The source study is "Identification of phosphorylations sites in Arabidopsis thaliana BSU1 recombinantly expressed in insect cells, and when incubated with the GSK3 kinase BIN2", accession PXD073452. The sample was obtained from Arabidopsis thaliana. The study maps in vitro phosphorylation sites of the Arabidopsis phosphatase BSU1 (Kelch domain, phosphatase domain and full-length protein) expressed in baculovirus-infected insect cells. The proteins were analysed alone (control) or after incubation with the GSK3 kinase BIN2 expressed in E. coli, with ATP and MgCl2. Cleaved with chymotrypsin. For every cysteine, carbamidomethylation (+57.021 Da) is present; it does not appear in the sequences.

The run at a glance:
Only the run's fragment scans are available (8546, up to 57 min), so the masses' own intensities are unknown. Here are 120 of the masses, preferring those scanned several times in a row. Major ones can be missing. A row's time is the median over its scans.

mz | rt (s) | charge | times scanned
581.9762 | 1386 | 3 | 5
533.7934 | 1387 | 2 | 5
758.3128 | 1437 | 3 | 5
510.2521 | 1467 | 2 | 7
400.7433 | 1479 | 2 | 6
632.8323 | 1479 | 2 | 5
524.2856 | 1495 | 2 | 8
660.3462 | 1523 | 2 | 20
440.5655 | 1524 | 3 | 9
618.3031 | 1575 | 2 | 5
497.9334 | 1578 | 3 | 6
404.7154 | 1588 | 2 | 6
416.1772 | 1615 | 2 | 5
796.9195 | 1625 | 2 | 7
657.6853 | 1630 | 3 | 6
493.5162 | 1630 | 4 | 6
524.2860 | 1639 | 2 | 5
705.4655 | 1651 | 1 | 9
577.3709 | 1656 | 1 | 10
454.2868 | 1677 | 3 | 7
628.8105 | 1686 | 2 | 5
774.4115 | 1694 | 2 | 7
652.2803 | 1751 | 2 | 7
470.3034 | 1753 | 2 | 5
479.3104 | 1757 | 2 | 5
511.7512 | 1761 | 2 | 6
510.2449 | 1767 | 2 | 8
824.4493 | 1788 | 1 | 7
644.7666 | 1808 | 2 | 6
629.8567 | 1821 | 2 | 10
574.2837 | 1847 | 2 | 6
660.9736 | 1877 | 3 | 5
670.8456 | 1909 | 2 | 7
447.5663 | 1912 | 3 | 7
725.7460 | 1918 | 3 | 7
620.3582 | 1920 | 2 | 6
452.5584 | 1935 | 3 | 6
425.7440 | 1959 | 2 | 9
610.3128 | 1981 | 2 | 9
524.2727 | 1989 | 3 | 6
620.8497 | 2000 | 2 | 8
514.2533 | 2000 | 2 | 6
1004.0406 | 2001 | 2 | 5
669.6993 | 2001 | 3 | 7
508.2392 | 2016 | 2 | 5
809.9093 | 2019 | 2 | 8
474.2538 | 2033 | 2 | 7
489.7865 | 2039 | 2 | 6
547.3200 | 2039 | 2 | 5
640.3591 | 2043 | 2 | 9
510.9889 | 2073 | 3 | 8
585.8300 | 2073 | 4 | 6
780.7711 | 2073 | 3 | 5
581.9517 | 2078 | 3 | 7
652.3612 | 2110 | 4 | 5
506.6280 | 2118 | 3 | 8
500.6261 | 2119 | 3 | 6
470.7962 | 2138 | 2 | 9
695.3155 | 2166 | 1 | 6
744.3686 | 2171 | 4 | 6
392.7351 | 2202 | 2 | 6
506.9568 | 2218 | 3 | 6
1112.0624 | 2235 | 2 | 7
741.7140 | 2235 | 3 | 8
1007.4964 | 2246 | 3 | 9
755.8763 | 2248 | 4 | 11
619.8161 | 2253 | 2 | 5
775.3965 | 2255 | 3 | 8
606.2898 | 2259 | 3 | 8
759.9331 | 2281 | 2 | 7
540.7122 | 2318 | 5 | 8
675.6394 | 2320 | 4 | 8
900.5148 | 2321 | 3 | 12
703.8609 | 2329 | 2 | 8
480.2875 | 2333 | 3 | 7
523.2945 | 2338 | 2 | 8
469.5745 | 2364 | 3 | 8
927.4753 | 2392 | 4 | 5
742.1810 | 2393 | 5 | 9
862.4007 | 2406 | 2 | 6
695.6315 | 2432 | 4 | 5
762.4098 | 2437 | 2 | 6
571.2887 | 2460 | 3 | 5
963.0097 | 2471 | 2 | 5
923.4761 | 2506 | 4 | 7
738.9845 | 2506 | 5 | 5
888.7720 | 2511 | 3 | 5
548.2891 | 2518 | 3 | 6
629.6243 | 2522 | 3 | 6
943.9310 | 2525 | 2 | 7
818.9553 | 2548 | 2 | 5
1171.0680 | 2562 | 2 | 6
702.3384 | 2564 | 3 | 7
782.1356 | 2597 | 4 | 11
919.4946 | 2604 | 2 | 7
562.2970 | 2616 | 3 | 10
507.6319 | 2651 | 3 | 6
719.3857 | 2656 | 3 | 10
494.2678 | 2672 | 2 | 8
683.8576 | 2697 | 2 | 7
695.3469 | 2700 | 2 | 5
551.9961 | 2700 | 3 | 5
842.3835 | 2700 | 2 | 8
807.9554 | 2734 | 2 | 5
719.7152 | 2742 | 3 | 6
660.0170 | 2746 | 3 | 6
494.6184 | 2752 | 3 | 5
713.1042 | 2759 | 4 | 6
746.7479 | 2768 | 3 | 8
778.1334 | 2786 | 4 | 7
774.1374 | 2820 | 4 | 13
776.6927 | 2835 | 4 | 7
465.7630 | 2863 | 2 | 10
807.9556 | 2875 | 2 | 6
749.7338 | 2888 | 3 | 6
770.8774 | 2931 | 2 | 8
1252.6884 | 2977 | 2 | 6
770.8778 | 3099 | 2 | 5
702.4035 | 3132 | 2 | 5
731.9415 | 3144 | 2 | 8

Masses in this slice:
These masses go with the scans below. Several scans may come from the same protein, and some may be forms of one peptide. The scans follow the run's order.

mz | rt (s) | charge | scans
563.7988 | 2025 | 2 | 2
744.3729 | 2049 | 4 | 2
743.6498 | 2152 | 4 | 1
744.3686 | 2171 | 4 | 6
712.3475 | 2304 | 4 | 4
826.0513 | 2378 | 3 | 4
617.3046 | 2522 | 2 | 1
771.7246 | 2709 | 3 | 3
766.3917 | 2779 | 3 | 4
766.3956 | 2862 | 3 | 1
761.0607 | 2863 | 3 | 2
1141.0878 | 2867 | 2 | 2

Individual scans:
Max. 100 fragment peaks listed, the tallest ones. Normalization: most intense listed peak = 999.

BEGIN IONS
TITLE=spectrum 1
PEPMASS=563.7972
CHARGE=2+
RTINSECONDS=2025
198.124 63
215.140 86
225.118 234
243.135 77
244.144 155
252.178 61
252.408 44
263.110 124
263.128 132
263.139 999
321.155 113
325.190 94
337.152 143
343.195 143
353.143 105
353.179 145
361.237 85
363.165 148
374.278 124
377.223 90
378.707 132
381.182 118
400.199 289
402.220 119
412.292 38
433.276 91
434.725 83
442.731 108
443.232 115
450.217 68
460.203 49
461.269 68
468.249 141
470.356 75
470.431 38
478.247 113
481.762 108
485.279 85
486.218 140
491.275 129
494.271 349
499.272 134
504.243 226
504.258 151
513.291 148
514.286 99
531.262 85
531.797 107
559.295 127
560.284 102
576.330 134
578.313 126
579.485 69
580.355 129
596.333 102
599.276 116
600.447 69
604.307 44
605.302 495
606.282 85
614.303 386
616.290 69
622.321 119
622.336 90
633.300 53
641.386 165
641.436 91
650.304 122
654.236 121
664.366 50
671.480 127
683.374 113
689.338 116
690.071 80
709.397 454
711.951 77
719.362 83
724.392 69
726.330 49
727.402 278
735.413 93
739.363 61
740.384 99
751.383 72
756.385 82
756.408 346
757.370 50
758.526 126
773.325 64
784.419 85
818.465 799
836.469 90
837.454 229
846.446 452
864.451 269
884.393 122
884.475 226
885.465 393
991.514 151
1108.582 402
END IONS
Ions assigned:
mz,ion
263.139,y2
400.199,y3
513.291,y4
641.386,y5
756.408,y6
378.707,y6++
884.475,y7
442.731,y7++
499.272,y8++
243.135,b2
486.218,b4
614.303,b5
727.402,b6
864.451,b7
739.363,y6-NH3
353.179,b3-H2O
709.397,b6-H2O
846.446,b7-H2O
215.140,a2
343.195,a3
836.469,a7
494.271,DKIH internal
443.232,y7++ iso1
ID: ELQDKIHPF (prob. 0.99)

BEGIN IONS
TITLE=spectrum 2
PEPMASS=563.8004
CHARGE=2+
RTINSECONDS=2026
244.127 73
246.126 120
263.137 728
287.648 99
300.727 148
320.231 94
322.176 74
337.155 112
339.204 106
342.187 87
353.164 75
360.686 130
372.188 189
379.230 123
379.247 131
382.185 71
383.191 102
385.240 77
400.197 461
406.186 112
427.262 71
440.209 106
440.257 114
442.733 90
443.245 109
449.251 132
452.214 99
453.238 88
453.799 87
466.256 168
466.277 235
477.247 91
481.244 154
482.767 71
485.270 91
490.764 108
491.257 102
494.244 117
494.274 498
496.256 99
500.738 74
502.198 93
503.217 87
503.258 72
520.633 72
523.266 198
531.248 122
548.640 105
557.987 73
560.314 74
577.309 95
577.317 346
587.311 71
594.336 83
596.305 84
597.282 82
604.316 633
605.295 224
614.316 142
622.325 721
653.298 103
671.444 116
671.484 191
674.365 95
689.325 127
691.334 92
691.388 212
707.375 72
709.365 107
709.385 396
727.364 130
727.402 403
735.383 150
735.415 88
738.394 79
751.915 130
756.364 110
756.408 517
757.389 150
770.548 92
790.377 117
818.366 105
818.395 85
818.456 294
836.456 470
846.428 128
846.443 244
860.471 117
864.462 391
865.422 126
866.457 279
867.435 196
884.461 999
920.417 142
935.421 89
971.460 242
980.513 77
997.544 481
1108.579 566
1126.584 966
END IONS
The same precursor as scan 1 and at about the same time. Shared peaks include scan 1's b5, b6, b7, y2, y3, y6, y7 and y7++.
Ions assigned:
mz,ion
263.137,y2
400.197,y3
756.408,y6
884.461,y7
442.733,y7++
997.544,y8
614.316,b5
727.402,b6
864.462,b7
382.185,y3-H2O
738.394,y6-H2O
866.457,y7-H2O
867.435,y7-NH3
980.513,y8-NH3
490.764,y8-NH3++
596.305,b5-H2O
597.282,b5-NH3
709.385,b6-H2O
846.443,b7-H2O
836.456,a7
1126.584,parent
372.188,QDK internal
379.247,KIH internal
485.270,LQDK internal
494.274,DKIH internal
ID: ELQDKIHPF (prob. 0.99)

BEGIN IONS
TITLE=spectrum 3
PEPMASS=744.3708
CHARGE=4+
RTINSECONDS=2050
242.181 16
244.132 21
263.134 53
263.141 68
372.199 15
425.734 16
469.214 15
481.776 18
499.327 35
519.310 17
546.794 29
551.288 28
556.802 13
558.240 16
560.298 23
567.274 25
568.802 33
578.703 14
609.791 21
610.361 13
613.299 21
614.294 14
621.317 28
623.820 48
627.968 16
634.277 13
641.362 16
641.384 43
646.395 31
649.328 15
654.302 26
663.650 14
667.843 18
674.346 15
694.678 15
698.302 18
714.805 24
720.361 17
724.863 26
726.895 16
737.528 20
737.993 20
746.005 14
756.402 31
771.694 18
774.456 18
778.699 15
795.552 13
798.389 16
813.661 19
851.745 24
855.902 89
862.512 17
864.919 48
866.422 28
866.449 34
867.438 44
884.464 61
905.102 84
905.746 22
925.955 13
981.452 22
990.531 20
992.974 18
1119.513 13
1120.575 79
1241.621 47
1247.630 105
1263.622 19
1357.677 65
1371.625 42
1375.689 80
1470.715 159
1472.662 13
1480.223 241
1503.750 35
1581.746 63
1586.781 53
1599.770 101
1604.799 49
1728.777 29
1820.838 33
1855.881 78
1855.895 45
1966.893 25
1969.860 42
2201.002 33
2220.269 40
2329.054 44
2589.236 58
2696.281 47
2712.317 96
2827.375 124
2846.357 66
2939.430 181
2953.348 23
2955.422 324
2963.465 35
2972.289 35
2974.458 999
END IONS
Compared with scan 2, the neutral mass is about 1847.87 Da heavier. Recurring here: that scan's y2, y6 and y7. Moved by the same mass: scan 2's b7 to 2712.317 (b22 here).
Ions assigned:
mz,ion
263.141,y2
641.384,y5
756.402,y6
884.464,y7
1241.621,y10
621.317,y10++
1599.770,y13
1855.881,y15
992.974,y16++
2201.002,y18
2329.054,y19
2846.357,y23
499.327,b4
646.395,b5
774.456,b6
990.531,b8
560.298,b9++
1247.630,b10
1375.689,b11
1503.750,b12
1604.799,b13
778.699,b19+++
2712.317,b22
866.449,y7-H2O
867.438,y7-NH3
1581.746,y13-H2O
855.902,y14-NH3++
551.288,b9-H2O++
1357.677,b11-H2O
1586.781,b13-H2O
2974.458,parent
ID: KIEKFQSEEQQQTEDELQDKIHPF (prob. 0.99)

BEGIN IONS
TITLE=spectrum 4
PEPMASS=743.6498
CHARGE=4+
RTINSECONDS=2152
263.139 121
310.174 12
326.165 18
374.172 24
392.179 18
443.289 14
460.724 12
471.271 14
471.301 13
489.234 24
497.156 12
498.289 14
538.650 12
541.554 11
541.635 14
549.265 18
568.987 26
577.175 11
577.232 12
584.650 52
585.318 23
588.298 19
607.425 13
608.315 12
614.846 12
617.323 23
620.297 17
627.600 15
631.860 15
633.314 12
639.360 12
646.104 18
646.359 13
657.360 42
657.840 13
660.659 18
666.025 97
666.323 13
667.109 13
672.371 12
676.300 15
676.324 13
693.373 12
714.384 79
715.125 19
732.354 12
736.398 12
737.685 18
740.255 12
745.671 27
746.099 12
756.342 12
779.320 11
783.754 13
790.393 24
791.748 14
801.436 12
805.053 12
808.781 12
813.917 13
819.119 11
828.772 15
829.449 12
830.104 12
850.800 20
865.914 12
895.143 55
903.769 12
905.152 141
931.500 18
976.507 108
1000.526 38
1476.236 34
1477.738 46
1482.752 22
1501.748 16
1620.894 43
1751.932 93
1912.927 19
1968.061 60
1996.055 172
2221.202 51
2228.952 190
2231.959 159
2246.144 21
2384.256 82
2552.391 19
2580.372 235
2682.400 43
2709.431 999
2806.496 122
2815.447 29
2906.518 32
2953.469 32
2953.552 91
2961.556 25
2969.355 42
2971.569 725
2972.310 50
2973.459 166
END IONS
Ions assigned:
mz,ion
263.139,y2
392.179,y3
588.298,y5
976.507,y8
2815.447,y24
471.301,b5
1620.894,b15
1751.932,b16
584.650,b16+++
1996.055,b18
666.025,b18+++
2221.202,b20
2384.256,b21
2580.372,b23
2709.431,b24
2806.496,b25
374.172,y3-H2O
732.354,y12-NH3++
1968.061,a18
2552.391,a23
2971.569,parent
489.234,YPVE internal
714.384,PKYPVE internal
ID: GVSKVKEAMAPKHKEMPFPKYPVEPF (prob. 0.90)

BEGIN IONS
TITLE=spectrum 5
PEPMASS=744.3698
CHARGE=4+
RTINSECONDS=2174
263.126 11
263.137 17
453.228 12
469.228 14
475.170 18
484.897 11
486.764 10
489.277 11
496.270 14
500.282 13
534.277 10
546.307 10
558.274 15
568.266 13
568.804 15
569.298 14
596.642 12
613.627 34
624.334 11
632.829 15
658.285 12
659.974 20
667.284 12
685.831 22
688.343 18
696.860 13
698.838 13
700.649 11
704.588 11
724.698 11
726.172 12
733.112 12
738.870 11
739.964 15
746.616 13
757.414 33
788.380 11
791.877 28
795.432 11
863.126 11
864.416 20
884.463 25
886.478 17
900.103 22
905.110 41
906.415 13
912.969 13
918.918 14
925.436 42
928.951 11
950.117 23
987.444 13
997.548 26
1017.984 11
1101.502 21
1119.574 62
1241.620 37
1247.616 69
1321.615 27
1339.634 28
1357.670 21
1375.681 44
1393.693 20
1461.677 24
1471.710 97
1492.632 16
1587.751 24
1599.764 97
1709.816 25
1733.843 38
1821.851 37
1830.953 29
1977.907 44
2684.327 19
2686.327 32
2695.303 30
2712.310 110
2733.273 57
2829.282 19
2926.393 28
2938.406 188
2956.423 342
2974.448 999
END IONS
The same precursor as scan 3, but 2 min later. The peaks in common include scan 3's b10, b11, b22, y2, y7, y10 and y13.
Ions assigned:
mz,ion
263.137,y2
884.463,y7
997.548,y8
1241.620,y10
685.831,y11++
1471.710,y12
1599.764,y13
864.416,y14++
2733.273,y22
1119.574,b9
1247.616,b10
1375.681,b11
688.343,b11++
1733.843,b14
1977.907,b16
659.974,b16+++
2712.310,b22
791.877,y13-NH3++
1709.816,y14-H2O
2829.282,y23-NH3
757.414,b6-NH3
486.764,b8-H2O++
1357.670,b11-H2O
1587.751,b13-NH3
1101.502,b18-NH3++
2695.303,b22-NH3
2684.327,a22
2974.448,parent
475.170,TEDE internal
ID: KIEKFQSEEQQQTEDELQDKIHPF (prob. 0.90)

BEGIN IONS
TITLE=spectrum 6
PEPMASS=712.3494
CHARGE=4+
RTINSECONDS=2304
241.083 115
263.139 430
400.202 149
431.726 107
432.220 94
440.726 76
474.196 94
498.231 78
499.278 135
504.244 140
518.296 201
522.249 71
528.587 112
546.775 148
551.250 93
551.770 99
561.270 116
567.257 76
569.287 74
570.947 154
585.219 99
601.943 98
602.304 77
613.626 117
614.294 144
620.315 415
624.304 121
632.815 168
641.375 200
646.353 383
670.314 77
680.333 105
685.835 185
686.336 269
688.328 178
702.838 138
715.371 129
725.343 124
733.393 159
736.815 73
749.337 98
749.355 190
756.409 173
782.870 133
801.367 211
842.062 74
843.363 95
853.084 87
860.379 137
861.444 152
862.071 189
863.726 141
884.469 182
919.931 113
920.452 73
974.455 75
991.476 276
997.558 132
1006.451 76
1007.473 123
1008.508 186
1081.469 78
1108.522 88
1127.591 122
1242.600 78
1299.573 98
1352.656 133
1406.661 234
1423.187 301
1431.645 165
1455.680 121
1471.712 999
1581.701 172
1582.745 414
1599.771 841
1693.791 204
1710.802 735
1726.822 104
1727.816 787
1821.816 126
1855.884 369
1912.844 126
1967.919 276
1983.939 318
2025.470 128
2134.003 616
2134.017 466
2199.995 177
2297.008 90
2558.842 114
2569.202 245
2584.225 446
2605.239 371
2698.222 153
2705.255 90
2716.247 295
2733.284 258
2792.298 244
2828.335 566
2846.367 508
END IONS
Compared with scan 5, the neutral mass is about 128.08 Da lighter. Shared peaks include that scan's y2, y7, y8, y11++, y12, y13 and y22. Shifted by that mass, divided by the ion's charge: that scan's b9 to 991.476 (b8 here), b11++ to 624.304 (b10++ here), b22 to 2584.225 (b21 here).
Ions assigned:
mz,ion
263.139,y2
400.202,y3
641.375,y5
756.409,y6
884.469,y7
997.558,y8
499.278,y8++
685.835,y11++
1471.712,y12
1599.771,y13
1727.816,y14
1855.884,y15
2733.284,y22
518.296,b4
646.353,b5
733.393,b6
431.726,b7++
991.476,b8
624.304,b10++
688.328,b11++
2584.225,b21
862.071,b21+++
1352.656,y11-H2O
1582.745,y13-NH3
1710.802,y14-NH3
919.931,y15-NH3++
1967.919,y16-NH3
2716.247,y22-NH3
715.371,b6-H2O
974.455,b8-NH3
2846.367,parent
686.336,y11++ iso1
ID: IEKFQSEEQQQTEDELQDKIHPF (prob. 0.99)

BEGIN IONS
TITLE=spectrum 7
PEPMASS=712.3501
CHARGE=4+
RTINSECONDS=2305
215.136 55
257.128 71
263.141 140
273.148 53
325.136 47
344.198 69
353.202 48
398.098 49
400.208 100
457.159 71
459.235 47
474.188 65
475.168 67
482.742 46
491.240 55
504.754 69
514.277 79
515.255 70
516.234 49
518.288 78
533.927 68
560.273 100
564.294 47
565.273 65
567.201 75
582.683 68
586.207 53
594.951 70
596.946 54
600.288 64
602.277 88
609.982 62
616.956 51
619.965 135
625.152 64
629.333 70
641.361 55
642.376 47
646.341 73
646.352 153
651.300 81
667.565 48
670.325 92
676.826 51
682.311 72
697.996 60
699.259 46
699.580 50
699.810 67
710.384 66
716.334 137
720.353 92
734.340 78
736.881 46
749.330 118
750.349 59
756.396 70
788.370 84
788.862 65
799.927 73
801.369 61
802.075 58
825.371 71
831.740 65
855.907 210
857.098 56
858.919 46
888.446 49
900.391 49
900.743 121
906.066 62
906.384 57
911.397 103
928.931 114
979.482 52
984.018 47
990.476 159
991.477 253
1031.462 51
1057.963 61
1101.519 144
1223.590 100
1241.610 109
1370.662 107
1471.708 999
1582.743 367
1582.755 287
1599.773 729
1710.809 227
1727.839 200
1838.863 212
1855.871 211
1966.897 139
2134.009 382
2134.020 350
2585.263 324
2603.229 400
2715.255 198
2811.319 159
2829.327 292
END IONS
Same precursor as scan 6 and at about the same time. Shared peaks include that scan's b5, b8, y2, y6, y12, y13, y14 and y15.
Ions assigned:
mz,ion
263.141,y2
756.396,y6
1241.610,y10
1370.662,y11
1471.708,y12
491.240,y12+++
1599.773,y13
533.927,y13+++
1727.839,y14
1855.871,y15
734.340,y18+++
518.288,b4
646.352,b5
991.477,b8
560.273,b9++
1223.590,y10-H2O
676.826,y11-H2O++
1582.743,y13-NH3
1710.809,y14-NH3
855.907,y14-NH3++
1838.863,y15-NH3
1966.897,y16-H2O
2715.255,y22-H2O
629.333,b5-NH3
1101.519,b9-H2O
215.136,a2
475.168,TEDE internal
ID: IEKFQSEEQQQTEDELQDKIHPF (prob. 0.90)

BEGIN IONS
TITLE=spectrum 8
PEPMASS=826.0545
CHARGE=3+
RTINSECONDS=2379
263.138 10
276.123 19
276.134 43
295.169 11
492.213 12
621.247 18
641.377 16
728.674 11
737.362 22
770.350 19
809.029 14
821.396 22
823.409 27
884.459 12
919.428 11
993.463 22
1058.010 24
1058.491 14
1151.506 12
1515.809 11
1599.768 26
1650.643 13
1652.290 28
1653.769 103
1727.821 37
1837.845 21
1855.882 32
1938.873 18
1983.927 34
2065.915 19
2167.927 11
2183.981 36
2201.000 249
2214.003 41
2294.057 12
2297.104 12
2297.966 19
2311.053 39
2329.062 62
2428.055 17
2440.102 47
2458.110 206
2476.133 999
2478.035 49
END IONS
Compared with scan 6, this peptide measures about 370.23 Da lighter. The peaks in common include that scan's y2, y5, y7, y13, y14 and y15. Moved by the same mass: that scan's b5 to 276.134 (b2 here), b8 to 621.247 (b5 here), b21 to 2214.003 (b18 here).
Ions assigned:
mz,ion
263.138,y2
641.377,y5
884.459,y7
1599.768,y13
1727.821,y14
1855.882,y15
2201.000,y18
2329.062,y19
276.134,b2
492.213,b4
621.247,b5
2214.003,b18
2311.053,b19
919.428,y15-H2O++
2183.981,y18-NH3
2476.133,parent
ID: FQSEEQQQTEDELQDKIHPF (prob. 0.99)

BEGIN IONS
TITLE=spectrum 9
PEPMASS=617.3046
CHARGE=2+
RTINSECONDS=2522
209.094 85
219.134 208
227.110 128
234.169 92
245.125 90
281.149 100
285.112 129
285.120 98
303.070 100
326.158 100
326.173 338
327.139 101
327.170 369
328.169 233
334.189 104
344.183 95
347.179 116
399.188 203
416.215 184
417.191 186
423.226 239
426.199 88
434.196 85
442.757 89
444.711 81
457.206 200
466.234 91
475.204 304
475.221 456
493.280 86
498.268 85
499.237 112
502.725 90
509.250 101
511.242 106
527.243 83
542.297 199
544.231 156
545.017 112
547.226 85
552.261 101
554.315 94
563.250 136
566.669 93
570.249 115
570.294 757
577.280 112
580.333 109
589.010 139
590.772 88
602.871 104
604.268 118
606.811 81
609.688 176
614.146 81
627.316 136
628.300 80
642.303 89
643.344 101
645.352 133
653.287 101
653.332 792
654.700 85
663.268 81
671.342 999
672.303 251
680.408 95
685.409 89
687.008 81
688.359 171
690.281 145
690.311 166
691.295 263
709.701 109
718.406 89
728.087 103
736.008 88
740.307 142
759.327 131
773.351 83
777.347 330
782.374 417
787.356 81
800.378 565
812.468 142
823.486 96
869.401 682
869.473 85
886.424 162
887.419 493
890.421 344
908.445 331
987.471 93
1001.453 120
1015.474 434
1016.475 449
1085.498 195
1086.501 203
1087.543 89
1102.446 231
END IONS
Ions assigned:
mz,ion
219.134,y2
908.445,y8
326.173,b3
423.226,b4
570.294,b5
671.342,b6
800.378,b7
887.419,b8
1015.474,b9
416.215,y4-H2O
417.191,y4-NH3
890.421,y8-H2O
653.332,b6-H2O
782.374,b7-H2O
869.401,b8-H2O
1085.498,b10-NH3
542.297,a5
643.344,a6
475.221,EPFT internal
690.311,PFTESQ internal
1016.475,b9 iso1
1086.501,b10-NH3 iso1
ID: PVEPFTESQSL (prob. 0.99)

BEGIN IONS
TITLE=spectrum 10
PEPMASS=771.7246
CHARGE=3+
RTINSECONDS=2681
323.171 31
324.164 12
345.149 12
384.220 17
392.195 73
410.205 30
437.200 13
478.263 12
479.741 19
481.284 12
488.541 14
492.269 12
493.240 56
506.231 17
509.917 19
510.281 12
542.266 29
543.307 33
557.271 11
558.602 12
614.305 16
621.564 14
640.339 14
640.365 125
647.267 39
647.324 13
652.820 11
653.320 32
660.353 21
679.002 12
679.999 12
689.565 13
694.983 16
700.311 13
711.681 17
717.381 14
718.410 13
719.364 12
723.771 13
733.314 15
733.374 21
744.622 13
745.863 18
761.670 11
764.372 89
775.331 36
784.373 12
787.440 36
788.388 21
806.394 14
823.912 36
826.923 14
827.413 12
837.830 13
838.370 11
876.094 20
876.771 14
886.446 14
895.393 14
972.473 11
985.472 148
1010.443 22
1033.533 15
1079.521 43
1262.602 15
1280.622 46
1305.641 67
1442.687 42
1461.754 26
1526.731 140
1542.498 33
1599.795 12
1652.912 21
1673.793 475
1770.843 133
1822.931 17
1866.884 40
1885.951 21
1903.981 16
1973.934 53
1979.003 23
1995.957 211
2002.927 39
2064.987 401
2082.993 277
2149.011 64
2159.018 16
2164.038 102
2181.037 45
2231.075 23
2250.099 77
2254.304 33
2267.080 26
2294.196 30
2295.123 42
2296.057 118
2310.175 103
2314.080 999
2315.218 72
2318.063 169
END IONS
Ions assigned:
mz,ion
543.307,y5
640.365,y6
787.440,y7
1033.533,y9
647.267,b5
775.331,b6
985.472,b8
493.240,b8++
1280.622,b11
1526.731,b13
1673.793,b14
1770.843,b15
1995.957,b17
2082.993,b18
1262.602,b11-H2O
2064.987,b18-H2O
2164.038,b19-H2O
323.171,PPQ internal
410.205,PPQS internal
542.266,PPTVM(+15.99) internal
ID: M(+15.99)HQPHQPLPPTVM(+15.99)FPPQSVL (prob. 0.85)

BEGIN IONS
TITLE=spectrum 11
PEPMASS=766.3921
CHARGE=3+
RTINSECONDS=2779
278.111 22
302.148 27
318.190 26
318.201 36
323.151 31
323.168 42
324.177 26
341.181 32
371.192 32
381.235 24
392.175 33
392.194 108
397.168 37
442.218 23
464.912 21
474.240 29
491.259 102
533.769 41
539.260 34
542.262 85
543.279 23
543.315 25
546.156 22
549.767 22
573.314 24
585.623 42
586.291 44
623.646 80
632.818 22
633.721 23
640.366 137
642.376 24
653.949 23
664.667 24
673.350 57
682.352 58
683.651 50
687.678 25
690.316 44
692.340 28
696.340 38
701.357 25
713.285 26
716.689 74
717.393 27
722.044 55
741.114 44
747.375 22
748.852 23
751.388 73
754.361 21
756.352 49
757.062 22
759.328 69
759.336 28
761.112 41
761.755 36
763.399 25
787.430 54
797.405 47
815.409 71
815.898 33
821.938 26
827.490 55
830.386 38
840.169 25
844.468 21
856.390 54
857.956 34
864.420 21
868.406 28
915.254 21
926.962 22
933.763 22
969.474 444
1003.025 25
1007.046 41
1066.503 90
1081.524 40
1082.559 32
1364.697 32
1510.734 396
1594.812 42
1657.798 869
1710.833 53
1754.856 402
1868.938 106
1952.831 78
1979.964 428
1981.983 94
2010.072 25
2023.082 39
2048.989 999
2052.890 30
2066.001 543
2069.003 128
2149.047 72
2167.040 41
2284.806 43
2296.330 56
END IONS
Relative to scan 10, this peptide measures about 16.00 Da lighter. Recurring here: scan 10's y5, y6 and y7. Shifted by that mass: scan 10's b6 to 759.336, b8 to 969.474, b13 to 1510.734, b14 to 1657.798, b15 to 1754.856.
Ions assigned:
mz,ion
318.201,y3
543.315,y5
640.366,y6
787.430,y7
397.168,b3
759.336,b6
856.390,b7
969.474,b8
533.769,b9++
632.818,b11++
682.352,b12++
1510.734,b13
1657.798,b14
1754.856,b15
1979.964,b17
673.350,b12-H2O++
2048.989,b18-H2O
2149.047,b19-NH3
542.262,PPTVM(+15.99) internal
573.314,PHQPL internal
ID: MHQPHQPLPPTVM(+15.99)FPPQSVL (prob. 0.99)

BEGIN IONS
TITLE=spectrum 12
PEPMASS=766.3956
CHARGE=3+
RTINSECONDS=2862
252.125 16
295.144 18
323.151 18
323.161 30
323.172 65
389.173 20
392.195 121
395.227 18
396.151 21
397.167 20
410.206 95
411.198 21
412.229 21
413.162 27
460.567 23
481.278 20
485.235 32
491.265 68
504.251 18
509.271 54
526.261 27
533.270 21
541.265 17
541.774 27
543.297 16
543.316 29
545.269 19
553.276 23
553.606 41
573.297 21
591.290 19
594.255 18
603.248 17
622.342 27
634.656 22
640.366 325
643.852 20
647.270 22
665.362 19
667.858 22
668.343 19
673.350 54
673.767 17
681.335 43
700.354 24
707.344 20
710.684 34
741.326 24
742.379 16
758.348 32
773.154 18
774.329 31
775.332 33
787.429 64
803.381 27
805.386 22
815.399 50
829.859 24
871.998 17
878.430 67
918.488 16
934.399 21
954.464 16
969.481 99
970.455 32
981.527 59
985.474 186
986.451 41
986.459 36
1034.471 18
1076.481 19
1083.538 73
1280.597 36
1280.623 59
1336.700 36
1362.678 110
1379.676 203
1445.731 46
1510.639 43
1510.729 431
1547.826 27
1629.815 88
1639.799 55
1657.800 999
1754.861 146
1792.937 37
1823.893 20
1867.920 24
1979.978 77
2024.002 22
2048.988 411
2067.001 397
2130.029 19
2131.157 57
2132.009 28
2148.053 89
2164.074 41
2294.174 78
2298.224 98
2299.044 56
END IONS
Same precursor as scan 11. A modification may sit on another residue here, which would move the fragments between the two sites. Recurring here: that scan's b13, b14, b15, b17, y5, y6 and y7.
Ions assigned:
mz,ion
543.316,y5
640.366,y6
787.429,y7
918.488,y8
413.162,b3
647.270,b5
775.332,b6
985.474,b8
541.774,b9++
1280.623,b11
1379.676,b12
1510.729,b13
1657.800,b14
1754.861,b15
1979.978,b17
2067.001,b18
1083.538,b19++
1362.678,b12-NH3
681.335,b12-H2O++
1639.799,b14-H2O
2048.988,b18-H2O
2148.053,b19-H2O
1629.815,a14
323.172,PPQ internal
395.227,PPTV internal
410.206,PPQS internal
509.271,PPQSV internal
ID: M(+15.99)HQPHQPLPPTVMFPPQSVL (prob. 0.95)

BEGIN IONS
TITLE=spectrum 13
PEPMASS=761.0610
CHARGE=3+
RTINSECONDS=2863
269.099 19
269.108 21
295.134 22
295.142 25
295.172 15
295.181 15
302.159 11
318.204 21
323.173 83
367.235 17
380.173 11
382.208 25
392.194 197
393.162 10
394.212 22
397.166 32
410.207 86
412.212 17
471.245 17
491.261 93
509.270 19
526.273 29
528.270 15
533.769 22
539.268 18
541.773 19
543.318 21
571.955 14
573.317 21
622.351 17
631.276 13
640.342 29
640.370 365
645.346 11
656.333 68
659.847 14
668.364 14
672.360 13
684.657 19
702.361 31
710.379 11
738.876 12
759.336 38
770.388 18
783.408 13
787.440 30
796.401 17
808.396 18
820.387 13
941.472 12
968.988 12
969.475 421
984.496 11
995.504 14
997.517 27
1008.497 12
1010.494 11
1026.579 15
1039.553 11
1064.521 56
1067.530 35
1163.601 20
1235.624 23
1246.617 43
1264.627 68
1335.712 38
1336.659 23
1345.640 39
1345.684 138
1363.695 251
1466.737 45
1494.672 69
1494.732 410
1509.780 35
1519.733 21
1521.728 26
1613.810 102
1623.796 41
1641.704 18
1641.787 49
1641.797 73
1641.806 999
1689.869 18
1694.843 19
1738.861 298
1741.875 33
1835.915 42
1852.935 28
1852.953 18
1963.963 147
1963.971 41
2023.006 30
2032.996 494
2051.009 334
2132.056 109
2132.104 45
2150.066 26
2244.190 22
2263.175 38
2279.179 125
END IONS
Against scan 11, this peptide measures about 15.99 Da lighter. The peaks in common include that scan's b3, b6, b8, b9++, y3, y5, y6 and y7. Moved by the same mass: scan 11's b13 to 1494.732, b14 to 1641.806, b15 to 1738.861, b17 to 1963.971.
Ions assigned:
mz,ion
318.204,y3
543.318,y5
640.370,y6
787.440,y7
269.108,b2
397.166,b3
631.276,b5
759.336,b6
380.173,b6++
969.475,b8
533.769,b9++
1264.627,b11
1363.695,b12
1494.732,b13
1641.806,b14
1738.861,b15
1835.915,b16
1963.971,b17
2051.009,b18
2150.066,b19
622.351,y6-H2O
2132.104,y19-H2O
1246.617,b11-H2O
1345.684,b12-H2O
738.876,b13-H2O++
1623.796,b14-H2O
2032.996,b18-H2O
2132.056,b19-H2O
1335.712,a12
1466.737,a13
1613.810,a14
2023.006,a18
323.173,PPQ internal
410.207,PPQS internal
509.270,PPQSV internal
526.273,PPTVM internal
573.317,PHQPL internal
ID: MHQPHQPLPPTVMFPPQSVL (prob. 0.99)

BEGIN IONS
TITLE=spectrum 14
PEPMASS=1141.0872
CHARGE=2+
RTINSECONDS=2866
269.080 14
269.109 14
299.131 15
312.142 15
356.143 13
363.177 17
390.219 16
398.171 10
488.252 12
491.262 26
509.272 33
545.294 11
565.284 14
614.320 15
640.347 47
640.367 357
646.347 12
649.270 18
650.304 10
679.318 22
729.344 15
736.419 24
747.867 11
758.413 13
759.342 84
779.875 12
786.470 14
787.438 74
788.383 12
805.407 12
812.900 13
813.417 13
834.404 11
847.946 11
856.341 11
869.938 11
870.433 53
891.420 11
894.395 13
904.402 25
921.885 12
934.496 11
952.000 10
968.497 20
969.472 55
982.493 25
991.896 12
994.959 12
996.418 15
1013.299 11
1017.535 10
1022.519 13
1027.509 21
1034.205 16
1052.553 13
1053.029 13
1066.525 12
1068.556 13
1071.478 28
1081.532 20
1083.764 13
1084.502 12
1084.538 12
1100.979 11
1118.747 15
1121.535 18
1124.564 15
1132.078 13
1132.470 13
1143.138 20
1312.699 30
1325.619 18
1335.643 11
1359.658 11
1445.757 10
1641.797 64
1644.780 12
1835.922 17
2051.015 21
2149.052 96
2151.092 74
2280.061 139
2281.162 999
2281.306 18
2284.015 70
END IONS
Same neutral mass as scan 13, at another charge and at about the same time. The peaks in common include that scan's b2, b6, b8, b14, b16, b18, y6 and y7.
Ions assigned:
mz,ion
640.367,y6
787.438,y7
1017.535,y9
1312.699,y12
269.109,b2
759.342,b6
969.472,b8
1066.525,b9
747.867,b13++
1641.797,b14
869.938,b15++
1835.922,b16
982.493,b17++
2051.015,b18
934.496,y17-NH3++
812.900,b14-NH3++
1132.078,parent-H2O++
2281.162,parent
363.177,HQP internal
509.272,PPQSV internal
ID: MHQPHQPLPPTVMFPPQSVL (prob. 0.99)

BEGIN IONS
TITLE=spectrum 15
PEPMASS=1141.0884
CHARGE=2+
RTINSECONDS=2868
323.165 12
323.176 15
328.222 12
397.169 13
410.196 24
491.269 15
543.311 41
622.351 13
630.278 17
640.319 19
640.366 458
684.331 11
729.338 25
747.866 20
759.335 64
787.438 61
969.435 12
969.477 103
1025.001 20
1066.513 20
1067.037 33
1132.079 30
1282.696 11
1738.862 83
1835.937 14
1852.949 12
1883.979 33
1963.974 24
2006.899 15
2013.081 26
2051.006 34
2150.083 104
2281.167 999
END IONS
Same neutral mass as scan 13, at another charge and at about the same time. Shared peaks include that scan's b15, b16, b17, b18, b19, y5, y6 and y7.
Ions assigned:
mz,ion
543.311,y5
640.366,y6
787.438,y7
2013.081,y18
397.169,b3
759.335,b6
969.477,b8
1066.513,b9
747.866,b13++
1738.862,b15
1835.937,b16
1963.974,b17
2051.006,b18
2150.083,b19
622.351,y6-H2O
1067.037,b19-NH3++
1132.079,parent-H2O++
2281.167,parent
ID: MHQPHQPLPPTVMFPPQSVL (prob. 0.99)

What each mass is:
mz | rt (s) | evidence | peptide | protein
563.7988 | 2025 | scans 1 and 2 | ELQDKIHPF | CSN2 of Bos taurus, a contaminant
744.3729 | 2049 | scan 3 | KIEKFQSEEQQQTEDELQDKIHPF | CSN2 of Bos taurus, a contaminant
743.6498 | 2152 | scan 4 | GVSKVKEAMAPKHKEMPFPKYPVEPF | CSN2 of Bos taurus, a contaminant
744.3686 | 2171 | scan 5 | KIEKFQSEEQQQTEDELQDKIHPF | CSN2 of Bos taurus, a contaminant
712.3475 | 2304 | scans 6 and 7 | IEKFQSEEQQQTEDELQDKIHPF | CSN2 of Bos taurus, a contaminant
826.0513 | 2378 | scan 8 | FQSEEQQQTEDELQDKIHPF | CSN2 of Bos taurus, a contaminant
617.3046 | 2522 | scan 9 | PVEPFTESQSL | CSN2 of Bos taurus, a contaminant
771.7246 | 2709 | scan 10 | M(+15.99)HQPHQPLPPTVM(+15.99)FPPQSVL | CSN2 of Bos taurus, a contaminant
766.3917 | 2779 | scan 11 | MHQPHQPLPPTVM(+15.99)FPPQSVL | CSN2 of Bos taurus, a contaminant
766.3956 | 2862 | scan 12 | M(+15.99)HQPHQPLPPTVMFPPQSVL | CSN2 of Bos taurus, a contaminant
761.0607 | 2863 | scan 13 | MHQPHQPLPPTVMFPPQSVL | CSN2 of Bos taurus, a contaminant
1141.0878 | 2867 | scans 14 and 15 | MHQPHQPLPPTVMFPPQSVL | CSN2 of Bos taurus, a contaminant

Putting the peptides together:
- Scans 1, 2, 3, 4, 5, 6, 7, 8, 9, 10, 11, 12, 13, 14 and 15: 7 peptides of Beta-casein (CSN2, P02666, Bos taurus), a common contaminant. These scans cover residues 44-67, 109-140 and 159-178 of its 224 residues.